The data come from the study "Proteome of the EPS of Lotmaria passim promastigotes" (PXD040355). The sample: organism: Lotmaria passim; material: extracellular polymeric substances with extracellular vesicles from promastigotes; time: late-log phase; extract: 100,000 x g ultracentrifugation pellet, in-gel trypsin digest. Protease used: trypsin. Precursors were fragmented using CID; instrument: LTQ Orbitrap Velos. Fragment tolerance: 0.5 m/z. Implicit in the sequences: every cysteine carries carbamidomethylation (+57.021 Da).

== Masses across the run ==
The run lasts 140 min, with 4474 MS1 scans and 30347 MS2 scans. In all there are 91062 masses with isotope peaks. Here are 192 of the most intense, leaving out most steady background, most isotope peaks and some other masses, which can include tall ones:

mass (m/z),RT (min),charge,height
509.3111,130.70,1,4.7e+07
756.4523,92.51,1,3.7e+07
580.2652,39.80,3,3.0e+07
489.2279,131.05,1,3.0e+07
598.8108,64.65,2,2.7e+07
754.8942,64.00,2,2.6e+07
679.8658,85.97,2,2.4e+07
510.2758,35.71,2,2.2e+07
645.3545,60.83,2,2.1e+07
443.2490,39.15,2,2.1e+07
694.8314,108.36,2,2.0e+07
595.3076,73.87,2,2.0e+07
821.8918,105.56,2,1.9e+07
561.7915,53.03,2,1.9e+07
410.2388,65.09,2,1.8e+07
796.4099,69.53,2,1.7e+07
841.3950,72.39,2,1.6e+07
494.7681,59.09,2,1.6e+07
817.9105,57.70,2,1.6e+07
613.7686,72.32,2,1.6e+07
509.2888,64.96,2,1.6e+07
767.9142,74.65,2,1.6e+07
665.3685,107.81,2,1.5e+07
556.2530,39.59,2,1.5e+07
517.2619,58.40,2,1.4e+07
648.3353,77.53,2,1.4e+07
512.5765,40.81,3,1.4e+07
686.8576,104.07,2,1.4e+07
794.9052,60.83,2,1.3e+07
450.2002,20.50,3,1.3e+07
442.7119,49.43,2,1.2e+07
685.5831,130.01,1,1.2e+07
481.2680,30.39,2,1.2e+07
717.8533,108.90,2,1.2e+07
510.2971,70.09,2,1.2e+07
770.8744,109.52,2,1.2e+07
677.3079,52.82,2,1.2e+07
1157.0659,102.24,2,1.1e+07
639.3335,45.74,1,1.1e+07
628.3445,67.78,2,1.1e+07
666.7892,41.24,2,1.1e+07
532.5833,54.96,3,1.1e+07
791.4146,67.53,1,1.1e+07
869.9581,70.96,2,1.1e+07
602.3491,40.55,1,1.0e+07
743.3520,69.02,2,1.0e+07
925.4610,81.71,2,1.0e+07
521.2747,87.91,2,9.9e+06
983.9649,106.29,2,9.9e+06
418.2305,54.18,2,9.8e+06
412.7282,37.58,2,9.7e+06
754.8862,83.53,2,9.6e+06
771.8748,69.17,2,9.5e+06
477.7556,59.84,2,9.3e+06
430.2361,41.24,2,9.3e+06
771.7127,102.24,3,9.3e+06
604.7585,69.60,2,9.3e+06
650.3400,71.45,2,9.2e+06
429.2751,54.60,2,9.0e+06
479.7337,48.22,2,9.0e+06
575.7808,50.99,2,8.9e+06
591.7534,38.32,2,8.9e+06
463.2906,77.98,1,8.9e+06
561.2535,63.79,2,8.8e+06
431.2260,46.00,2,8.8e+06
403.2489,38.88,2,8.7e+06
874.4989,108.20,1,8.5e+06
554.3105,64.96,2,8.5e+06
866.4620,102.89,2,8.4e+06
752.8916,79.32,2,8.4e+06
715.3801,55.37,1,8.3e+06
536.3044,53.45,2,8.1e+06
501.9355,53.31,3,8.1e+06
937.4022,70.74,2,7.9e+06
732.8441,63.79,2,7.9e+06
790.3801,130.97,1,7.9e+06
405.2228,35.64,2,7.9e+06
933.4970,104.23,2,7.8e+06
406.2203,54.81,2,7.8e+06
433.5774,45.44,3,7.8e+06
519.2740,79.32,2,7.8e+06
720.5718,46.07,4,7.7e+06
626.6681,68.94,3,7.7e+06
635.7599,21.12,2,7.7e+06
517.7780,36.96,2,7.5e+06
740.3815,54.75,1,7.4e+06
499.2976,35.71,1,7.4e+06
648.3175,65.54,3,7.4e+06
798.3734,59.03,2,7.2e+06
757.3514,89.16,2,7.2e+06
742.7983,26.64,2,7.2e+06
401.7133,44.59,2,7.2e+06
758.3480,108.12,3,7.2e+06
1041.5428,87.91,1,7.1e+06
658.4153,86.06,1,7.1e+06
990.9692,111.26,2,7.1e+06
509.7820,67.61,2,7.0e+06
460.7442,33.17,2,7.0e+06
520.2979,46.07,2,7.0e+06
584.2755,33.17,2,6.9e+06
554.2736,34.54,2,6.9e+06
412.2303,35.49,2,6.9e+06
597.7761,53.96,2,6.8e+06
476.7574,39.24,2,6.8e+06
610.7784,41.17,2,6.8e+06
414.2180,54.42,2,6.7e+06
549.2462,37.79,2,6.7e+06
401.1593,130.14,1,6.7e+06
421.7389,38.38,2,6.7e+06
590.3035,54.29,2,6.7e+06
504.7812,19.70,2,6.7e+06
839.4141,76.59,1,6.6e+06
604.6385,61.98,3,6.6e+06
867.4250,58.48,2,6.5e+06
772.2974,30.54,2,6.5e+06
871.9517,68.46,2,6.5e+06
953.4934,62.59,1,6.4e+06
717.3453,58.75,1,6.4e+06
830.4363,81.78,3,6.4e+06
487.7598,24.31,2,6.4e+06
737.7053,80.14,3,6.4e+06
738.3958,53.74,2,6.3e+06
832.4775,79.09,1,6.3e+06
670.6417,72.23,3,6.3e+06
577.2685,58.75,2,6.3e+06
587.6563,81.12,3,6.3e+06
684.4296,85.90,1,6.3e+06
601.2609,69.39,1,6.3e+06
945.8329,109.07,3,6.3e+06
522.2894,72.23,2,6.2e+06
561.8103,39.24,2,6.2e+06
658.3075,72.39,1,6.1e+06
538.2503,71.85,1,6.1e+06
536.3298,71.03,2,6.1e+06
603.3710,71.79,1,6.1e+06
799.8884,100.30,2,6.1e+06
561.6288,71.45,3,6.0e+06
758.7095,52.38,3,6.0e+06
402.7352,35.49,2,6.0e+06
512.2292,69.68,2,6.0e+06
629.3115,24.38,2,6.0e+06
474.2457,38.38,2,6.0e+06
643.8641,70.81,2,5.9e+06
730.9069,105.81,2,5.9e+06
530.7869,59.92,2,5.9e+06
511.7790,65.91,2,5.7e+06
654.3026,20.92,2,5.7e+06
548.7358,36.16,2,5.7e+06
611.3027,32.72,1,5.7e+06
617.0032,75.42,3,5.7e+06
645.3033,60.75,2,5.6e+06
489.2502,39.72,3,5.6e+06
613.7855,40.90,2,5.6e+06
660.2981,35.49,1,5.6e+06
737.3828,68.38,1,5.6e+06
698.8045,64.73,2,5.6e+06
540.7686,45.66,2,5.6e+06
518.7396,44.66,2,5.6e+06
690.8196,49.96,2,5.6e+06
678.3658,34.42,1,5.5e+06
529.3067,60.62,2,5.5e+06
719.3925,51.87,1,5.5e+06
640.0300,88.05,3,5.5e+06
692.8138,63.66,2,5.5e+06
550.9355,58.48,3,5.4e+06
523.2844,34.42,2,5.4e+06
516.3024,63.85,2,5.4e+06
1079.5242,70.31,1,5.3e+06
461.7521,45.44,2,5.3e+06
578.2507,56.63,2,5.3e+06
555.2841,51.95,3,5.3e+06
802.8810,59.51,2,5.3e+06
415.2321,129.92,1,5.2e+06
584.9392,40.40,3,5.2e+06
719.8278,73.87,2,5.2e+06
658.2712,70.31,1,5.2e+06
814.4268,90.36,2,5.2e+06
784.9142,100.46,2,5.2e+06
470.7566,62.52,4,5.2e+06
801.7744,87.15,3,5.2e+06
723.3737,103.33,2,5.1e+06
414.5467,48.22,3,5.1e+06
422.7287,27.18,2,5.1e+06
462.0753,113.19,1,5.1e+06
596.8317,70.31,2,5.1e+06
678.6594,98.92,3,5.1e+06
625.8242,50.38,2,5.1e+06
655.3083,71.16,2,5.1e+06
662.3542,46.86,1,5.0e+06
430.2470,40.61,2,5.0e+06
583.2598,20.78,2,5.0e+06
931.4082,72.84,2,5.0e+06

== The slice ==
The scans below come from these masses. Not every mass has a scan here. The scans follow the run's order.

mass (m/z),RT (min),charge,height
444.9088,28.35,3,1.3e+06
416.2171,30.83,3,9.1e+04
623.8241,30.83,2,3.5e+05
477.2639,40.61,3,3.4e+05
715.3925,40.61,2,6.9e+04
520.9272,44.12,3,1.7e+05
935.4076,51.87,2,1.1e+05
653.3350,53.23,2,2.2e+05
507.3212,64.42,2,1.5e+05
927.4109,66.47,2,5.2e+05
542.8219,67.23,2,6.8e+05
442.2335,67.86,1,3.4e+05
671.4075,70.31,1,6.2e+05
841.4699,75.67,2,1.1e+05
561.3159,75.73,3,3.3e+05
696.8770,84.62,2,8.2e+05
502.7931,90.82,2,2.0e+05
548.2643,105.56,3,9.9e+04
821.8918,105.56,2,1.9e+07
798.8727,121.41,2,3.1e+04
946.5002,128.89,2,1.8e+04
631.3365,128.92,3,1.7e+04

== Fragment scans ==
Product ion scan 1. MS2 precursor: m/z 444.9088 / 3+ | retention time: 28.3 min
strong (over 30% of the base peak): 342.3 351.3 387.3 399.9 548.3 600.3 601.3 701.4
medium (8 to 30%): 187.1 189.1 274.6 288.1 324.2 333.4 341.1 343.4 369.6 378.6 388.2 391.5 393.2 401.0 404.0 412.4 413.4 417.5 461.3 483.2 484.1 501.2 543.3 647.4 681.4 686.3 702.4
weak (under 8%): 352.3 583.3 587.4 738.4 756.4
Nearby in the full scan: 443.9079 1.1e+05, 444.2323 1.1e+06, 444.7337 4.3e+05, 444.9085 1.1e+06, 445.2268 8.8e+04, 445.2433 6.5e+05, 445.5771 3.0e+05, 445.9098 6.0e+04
Best candidate: unidentified

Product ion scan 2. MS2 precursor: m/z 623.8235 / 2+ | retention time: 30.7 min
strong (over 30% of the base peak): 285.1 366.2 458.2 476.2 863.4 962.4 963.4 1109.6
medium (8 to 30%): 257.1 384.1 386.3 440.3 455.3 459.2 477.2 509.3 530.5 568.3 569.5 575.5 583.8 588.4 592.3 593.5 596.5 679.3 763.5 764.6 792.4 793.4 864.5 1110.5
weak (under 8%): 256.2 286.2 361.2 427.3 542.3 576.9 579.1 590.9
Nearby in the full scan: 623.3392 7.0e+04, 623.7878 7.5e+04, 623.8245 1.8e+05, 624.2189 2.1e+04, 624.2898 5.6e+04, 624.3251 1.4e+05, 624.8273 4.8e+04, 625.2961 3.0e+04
Best candidate: HFVALSTNTEK (99%)
Peak annotations: 592.3 y5 | 679.3 y6 | 792.4 y7 | 863.4 y8 | 962.4 y9 | 1109.6 y10 | 285.1 b2 | 384.1 b3 | 455.3 b4 | 568.3 b5 | 366.2 b3-H2O | 257.1 a2 | 427.3 a4 | 793.4 y7 iso1 | 864.5 y8 iso1 | 963.4 y9 iso1 | 1110.5 y10 iso1

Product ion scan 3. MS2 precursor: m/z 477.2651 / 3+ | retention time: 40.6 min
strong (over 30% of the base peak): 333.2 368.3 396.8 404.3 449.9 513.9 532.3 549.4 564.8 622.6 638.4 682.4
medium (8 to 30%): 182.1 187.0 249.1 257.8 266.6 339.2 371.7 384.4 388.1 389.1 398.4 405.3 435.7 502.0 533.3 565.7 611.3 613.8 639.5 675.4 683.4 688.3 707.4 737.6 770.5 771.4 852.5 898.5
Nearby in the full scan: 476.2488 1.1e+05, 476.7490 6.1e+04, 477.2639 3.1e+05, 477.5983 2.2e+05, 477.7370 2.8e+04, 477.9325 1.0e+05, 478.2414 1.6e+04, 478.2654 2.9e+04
Best candidate: GEIKPIPYQAGTR (99%)
Peak annotations: 333.2 y3 | 404.3 y4 | 532.3 y5 | 396.8 y7++ | 502.0 y9++ | 622.6 y11++ | 187.0 b2 | 638.4 b6 | 368.3 b7++ | 898.5 b8 | 449.9 b8++ | 513.9 b9++ | 549.4 b10++ | 339.2 y6-H2O++ | 405.3 y4 iso1 | 533.3 y5 iso1 | 639.5 b6 iso1

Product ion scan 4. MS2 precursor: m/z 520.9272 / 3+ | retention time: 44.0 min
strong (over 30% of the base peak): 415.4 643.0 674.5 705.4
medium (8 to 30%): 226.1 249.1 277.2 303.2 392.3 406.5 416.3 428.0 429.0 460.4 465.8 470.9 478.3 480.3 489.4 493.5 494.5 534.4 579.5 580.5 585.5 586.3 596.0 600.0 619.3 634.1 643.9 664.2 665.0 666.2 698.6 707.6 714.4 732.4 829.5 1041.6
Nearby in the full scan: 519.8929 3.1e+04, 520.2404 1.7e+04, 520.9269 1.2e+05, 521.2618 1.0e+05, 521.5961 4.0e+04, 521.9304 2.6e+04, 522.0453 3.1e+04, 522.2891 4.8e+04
Best candidate: FEDKPDYSYLKR (99%)
Peak annotations: 303.2 y2 | 416.3 y3 | 579.5 y4 | 829.5 y6 | 415.4 y6++ | 1041.6 y8 | 585.5 y9++ | 643.0 y10++ | 429.0 y10+++ | 707.6 y11++ | 277.2 b2 | 392.3 b3 | 732.4 b6 | 249.1 a2 | 580.5 y4 iso1

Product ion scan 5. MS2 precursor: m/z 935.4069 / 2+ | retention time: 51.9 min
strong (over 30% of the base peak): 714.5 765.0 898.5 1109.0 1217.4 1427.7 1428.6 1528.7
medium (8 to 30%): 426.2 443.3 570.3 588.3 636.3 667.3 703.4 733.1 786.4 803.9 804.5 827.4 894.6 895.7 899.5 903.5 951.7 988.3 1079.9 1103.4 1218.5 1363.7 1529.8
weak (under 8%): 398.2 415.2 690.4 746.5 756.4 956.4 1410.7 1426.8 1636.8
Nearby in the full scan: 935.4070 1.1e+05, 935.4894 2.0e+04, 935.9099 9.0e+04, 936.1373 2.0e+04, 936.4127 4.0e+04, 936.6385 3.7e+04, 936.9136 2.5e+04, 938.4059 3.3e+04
Best candidate: GNAVTPINM(ox)ECGNFDSK (99%)
Peak annotations: 667.3 y6 | 827.4 y7 | 956.4 y8 | 1103.4 y9 | 1217.4 y10 | 1427.7 y12 | 714.5 y12++ | 1528.7 y13 | 765.0 y13++ | 443.3 b5 | 1636.8 b15 | 1410.7 y12-NH3 | 426.2 b5-NH3 | 636.3 b7-NH3 | 415.2 a5 | 1218.5 y10 iso1 | 1428.6 y12 iso1 | 1529.8 y13 iso1

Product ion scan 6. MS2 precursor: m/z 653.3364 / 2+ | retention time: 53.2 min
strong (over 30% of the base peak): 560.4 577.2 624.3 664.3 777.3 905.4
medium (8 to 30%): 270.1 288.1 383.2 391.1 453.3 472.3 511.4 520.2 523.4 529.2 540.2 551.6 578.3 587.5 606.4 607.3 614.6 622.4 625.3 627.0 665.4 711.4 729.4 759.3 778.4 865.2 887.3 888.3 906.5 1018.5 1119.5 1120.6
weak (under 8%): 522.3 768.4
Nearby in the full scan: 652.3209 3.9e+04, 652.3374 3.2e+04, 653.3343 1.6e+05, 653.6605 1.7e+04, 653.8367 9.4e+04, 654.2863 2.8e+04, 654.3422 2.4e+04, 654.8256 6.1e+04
Best candidate: SVTLQLSGETDR (99%)
Peak annotations: 391.1 y3 | 520.2 y4 | 577.2 y5 | 664.3 y6 | 777.3 y7 | 905.4 y8 | 453.3 y8++ | 1018.5 y9 | 1119.5 y10 | 560.4 y10++ | 288.1 b3 | 529.2 b5 | 729.4 b7 | 759.3 y7-H2O | 888.3 y8-NH3 | 270.1 b3-H2O | 383.2 b4-H2O | 511.4 b5-H2O | 624.3 b6-H2O | 711.4 b7-H2O | 768.4 b8-H2O | 578.3 y5 iso1 | 665.4 y6 iso1 | 778.4 y7 iso1 | 906.5 y8 iso1 | 1120.6 y10 iso1

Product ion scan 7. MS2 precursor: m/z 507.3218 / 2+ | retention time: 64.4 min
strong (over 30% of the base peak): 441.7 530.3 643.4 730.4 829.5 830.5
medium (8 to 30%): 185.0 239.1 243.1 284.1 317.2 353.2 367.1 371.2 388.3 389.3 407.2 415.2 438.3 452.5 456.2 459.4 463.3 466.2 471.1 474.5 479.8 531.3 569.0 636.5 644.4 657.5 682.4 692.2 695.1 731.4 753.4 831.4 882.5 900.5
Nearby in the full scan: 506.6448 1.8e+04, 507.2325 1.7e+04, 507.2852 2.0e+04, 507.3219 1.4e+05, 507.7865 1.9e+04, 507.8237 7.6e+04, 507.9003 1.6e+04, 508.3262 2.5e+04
Best candidate: IAVSIAAAGLK (99%)
Peak annotations: 317.2 y3 | 388.3 y4 | 459.4 y5 | 530.3 y6 | 643.4 y7 | 730.4 y8 | 829.5 y9 | 415.2 y9++ | 900.5 y10 | 185.0 b2 | 284.1 b3 | 371.2 b4 | 243.1 y2-NH3 | 882.5 y10-H2O | 441.7 y10-H2O++ | 353.2 b4-H2O | 466.2 b5-H2O | 456.2 a5 | 531.3 y6 iso1 | 731.4 y8 iso1 | 830.5 y9 iso1

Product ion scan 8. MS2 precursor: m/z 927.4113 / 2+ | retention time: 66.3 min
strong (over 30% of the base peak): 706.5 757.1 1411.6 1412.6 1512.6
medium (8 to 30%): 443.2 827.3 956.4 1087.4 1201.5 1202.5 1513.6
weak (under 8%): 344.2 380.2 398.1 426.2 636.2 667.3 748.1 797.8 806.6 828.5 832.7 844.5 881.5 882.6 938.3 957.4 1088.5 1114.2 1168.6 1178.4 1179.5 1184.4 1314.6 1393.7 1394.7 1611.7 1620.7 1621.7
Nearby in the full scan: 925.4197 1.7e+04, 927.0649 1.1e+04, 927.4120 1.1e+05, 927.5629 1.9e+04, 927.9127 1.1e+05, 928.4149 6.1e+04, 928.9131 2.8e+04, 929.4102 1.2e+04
Compared with scan 5, the neutral mass is about 15.99 Da lighter. The peaks in common include scan 5's b5, y6, y7 and y8. Shifted by that mass, divided by the ion's charge: that scan's b15 to 1620.7, y9 to 1087.4, y10 to 1201.5, y12 to 1411.6, y12++ to 706.5.
Best candidate: GNAVTPINMECGNFDSK (99%)
Peak annotations: 667.3 y6 | 827.3 y7 | 956.4 y8 | 1087.4 y9 | 1201.5 y10 | 1314.6 y11 | 1411.6 y12 | 706.5 y12++ | 1512.6 y13 | 757.1 y13++ | 1611.7 y14 | 806.6 y14++ | 443.2 b5 | 1620.7 b15 | 938.3 y8-H2O | 1184.4 y10-NH3 | 1393.7 y12-H2O | 1394.7 y12-NH3 | 426.2 b5-NH3 | 636.2 b7-NH3 | 881.5 b9-NH3 | 828.5 y7 iso1 | 957.4 y8 iso1 | 1088.5 y9 iso1 | 1202.5 y10 iso1 | 1412.6 y12 iso1 | 1513.6 y13 iso1 | 1621.7 b15 iso1

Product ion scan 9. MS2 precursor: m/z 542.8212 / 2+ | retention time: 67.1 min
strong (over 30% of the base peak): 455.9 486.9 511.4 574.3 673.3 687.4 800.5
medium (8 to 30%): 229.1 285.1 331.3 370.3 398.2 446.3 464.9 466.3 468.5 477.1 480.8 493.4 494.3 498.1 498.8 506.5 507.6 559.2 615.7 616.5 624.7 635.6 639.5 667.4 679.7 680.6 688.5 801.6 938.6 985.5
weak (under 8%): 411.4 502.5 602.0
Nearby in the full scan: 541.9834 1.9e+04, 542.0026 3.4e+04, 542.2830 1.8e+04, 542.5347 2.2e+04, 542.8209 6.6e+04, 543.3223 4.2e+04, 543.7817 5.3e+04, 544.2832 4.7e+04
Best candidate: VGQLLQDLAK (99%)
Peak annotations: 331.3 y3 | 446.3 y4 | 574.3 y5 | 687.4 y6 | 800.5 y7 | 464.9 y8++ | 985.5 y9 | 285.1 b3 | 398.2 b4 | 511.4 b5 | 639.5 b6 | 938.6 b9 | 455.9 y8-H2O++ | 370.3 a4 | 493.4 y9++ or b5-H2O | 688.5 y6 iso1 | 801.6 y7 iso1

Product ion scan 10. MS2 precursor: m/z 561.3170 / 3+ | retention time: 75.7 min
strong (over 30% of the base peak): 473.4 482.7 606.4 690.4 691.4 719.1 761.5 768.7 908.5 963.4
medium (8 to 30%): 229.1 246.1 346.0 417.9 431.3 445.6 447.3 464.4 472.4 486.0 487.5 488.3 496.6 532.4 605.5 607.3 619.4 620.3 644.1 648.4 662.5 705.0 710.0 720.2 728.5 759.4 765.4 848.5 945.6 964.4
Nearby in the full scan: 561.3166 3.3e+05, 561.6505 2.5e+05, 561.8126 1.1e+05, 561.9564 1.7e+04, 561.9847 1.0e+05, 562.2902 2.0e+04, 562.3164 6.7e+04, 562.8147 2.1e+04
Best candidate: VQHQLIDSAAM(ox)ILVK (99%)
Peak annotations: 246.1 y2 | 472.4 y4 | 619.4 y5 | 690.4 y6 | 761.5 y7 | 848.5 y8 | 963.4 y9 | 482.7 y9++ | 606.4 b5 | 417.9 b7++ | 496.6 b9++ | 532.4 b10++ | 662.5 b12++ | 719.1 b13++ | 768.7 b14++ | 229.1 y2-NH3 | 710.0 b13-H2O++ | 759.4 b14-H2O++ | 620.3 y5 iso1 | 691.4 y6 iso1 | 964.4 y9 iso1

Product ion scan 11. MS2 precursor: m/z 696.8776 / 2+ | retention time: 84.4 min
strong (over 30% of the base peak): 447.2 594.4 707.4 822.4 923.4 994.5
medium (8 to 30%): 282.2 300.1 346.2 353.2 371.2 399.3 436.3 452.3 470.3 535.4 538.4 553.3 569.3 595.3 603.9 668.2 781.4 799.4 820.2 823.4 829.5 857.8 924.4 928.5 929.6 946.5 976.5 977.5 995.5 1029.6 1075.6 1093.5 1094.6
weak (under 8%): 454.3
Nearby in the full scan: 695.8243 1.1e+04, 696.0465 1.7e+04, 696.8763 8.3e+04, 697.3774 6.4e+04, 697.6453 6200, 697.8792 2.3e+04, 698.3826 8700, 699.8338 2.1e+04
Best candidate: VSIVATDIFTGNR (99%)
Peak annotations: 346.2 y3 | 447.2 y4 | 594.4 y5 | 707.4 y6 | 822.4 y7 | 923.4 y8 | 994.5 y9 | 1093.5 y10 | 603.9 y11++ | 300.1 b3 | 399.3 b4 | 470.3 b5 | 799.4 b8 | 946.5 b9 | 976.5 y9-H2O | 282.2 b3-H2O | 452.3 b5-H2O | 553.3 b6-H2O | 781.4 b8-H2O | 928.5 b9-H2O | 1029.6 b10-H2O | 371.2 a4 | 595.3 y5 iso1 | 823.4 y7 iso1 | 924.4 y8 iso1 | 929.6 b9-H2O iso1 | 995.5 y9 iso1 | 1094.6 y10 iso1

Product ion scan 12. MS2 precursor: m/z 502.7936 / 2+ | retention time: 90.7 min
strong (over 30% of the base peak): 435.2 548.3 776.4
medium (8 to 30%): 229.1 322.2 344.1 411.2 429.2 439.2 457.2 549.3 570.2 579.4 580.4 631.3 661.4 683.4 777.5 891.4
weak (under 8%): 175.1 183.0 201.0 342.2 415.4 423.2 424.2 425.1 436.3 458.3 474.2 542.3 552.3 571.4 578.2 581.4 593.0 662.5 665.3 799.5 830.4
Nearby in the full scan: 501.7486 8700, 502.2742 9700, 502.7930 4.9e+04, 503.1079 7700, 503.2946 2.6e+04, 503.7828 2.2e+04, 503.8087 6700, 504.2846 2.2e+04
Best candidate: LDDIILFR (99%)
Peak annotations: 175.1 y1 | 322.2 y2 | 435.2 y3 | 548.3 y4 | 661.4 y5 | 776.4 y6 | 891.4 y7 | 229.1 b2 | 344.1 b3 | 457.2 b4 | 570.2 b5 | 683.4 b6 | 830.4 b7 | 439.2 b4-H2O | 552.3 b5-H2O | 665.3 b6-H2O | 201.0 a2 | 429.2 a4 | 542.3 a5 | 436.3 y3 iso1 | 458.3 b4 iso1 | 549.3 y4 iso1 | 571.4 b5 iso1 | 662.5 y5 iso1 | 777.5 y6 iso1

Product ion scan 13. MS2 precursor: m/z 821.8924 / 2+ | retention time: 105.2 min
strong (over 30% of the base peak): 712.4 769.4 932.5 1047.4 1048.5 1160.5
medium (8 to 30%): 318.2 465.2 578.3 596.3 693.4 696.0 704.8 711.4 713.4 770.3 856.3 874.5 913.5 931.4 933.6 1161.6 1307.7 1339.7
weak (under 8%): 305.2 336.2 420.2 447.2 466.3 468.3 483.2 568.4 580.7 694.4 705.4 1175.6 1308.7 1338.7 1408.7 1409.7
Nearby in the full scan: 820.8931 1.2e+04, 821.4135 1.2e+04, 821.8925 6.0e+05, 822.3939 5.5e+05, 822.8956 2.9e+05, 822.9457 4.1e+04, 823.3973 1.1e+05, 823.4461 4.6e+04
Best candidate: SFTFIDYGPFYASK (99%)
Peak annotations: 305.2 y3 | 468.3 y4 | 712.4 y6 | 769.4 y7 | 932.5 y8 | 1047.4 y9 | 1160.5 y10 | 580.7 y10++ | 1307.7 y11 | 1408.7 y12 | 704.8 y12++ | 336.2 b3 | 483.2 b4 | 596.3 b5 | 711.4 b6 | 874.5 b7 | 931.4 b8 | 1175.6 b10 | 1338.7 b11 | 1409.7 b12 | 696.0 y12-H2O++ | 318.2 b3-H2O | 465.2 b4-H2O | 578.3 b5-H2O | 693.4 b6-H2O | 856.3 b7-H2O | 913.5 b8-H2O | 568.4 a5 | 466.3 b4-H2O iso1 | 713.4 y6 iso1 | 770.3 y7 iso1 | 933.6 y8 iso1 | 1048.5 y9 iso1 | 1161.6 y10 iso1 | 1308.7 y11 iso1

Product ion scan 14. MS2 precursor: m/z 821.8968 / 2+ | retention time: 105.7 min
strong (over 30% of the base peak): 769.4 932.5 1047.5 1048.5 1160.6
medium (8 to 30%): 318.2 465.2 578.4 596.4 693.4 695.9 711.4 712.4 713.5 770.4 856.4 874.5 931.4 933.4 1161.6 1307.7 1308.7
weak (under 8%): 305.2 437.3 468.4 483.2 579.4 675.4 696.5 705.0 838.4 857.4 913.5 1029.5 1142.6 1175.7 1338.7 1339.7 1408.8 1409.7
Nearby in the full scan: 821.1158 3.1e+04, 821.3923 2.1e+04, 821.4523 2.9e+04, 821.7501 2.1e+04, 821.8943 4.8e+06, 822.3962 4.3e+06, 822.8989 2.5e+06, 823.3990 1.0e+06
Same precursor as scan 13. The peaks in common include that scan's y6, y7, y8, y9, y10, y11, y12 and y12++.
Best candidate: SFTFIDYGPFYASK (99%)
Peak annotations: 305.2 y3 | 468.4 y4 | 712.4 y6 | 769.4 y7 | 932.5 y8 | 1047.5 y9 | 1160.6 y10 | 1307.7 y11 | 1408.8 y12 | 705.0 y12++ | 483.2 b4 | 596.4 b5 | 711.4 b6 | 874.5 b7 | 931.4 b8 | 1175.7 b10 | 1338.7 b11 | 1409.7 b12 | 1029.5 y9-H2O | 1142.6 y10-H2O | 695.9 y12-H2O++ | 318.2 b3-H2O | 465.2 b4-H2O | 578.4 b5-H2O | 693.4 b6-H2O | 856.4 b7-H2O | 913.5 b8-H2O | 713.5 y6 iso1 | 770.4 y7 iso1 | 857.4 b7-H2O iso1 | 933.4 y8 iso1 | 1048.5 y9 iso1 | 1161.6 y10 iso1 | 1308.7 y11 iso1 | 1339.7 b11 iso1

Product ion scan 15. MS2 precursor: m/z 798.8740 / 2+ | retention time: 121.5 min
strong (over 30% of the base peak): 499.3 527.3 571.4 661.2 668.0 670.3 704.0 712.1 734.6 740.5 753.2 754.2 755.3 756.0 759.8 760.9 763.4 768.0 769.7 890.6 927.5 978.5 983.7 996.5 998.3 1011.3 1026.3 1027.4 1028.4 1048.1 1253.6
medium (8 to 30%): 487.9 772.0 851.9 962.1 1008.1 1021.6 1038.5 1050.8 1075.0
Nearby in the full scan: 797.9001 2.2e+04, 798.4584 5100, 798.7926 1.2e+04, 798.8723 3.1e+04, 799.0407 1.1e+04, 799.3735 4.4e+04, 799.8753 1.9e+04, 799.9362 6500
Best candidate: not identified

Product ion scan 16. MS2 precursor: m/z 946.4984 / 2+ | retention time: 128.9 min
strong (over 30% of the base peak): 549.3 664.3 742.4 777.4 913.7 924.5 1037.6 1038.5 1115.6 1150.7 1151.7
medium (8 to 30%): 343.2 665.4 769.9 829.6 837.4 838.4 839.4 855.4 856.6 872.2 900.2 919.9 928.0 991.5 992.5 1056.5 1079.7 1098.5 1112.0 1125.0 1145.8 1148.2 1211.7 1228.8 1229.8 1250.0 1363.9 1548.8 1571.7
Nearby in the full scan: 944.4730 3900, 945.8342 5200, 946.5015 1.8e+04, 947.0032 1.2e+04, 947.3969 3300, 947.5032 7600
Best candidate: DVEGQNVLLFIDNIFR (99%)
Peak annotations: 549.3 y4 | 664.3 y5 | 777.4 y6 | 924.5 y7 | 1037.6 y8 | 1150.7 y9 | 1363.9 y11 | 1548.8 y13 | 839.4 y14++ | 742.4 b7 | 855.4 b8 | 1115.6 b10 | 1228.8 b11 | 837.4 b8-H2O | 838.4 b8-NH3 | 1098.5 b10-NH3 | 1211.7 b11-NH3 | 665.4 y5 iso1 | 1038.5 y8 iso1 | 1151.7 y9 iso1

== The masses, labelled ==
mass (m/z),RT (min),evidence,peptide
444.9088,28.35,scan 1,unknown
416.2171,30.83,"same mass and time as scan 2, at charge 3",HFVALSTNTEK
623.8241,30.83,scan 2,HFVALSTNTEK
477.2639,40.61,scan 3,GEIKPIPYQAGTR
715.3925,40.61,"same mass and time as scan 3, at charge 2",GEIKPIPYQAGTR
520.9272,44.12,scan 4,FEDKPDYSYLKR
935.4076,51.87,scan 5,GNAVTPINM(ox)ECGNFDSK
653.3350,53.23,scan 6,SVTLQLSGETDR
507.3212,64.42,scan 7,IAVSIAAAGLK
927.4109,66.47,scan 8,GNAVTPINMECGNFDSK
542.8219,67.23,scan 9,VGQLLQDLAK
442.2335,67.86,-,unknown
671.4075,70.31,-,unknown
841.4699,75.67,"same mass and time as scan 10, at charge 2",VQHQLIDSAAM(ox)ILVK
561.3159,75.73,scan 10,VQHQLIDSAAM(ox)ILVK
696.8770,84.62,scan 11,VSIVATDIFTGNR
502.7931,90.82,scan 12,LDDIILFR
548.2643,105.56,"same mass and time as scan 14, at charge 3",SFTFIDYGPFYASK
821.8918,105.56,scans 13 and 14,SFTFIDYGPFYASK
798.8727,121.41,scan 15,unknown
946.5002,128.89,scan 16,DVEGQNVLLFIDNIFR
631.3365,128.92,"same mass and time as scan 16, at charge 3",DVEGQNVLLFIDNIFR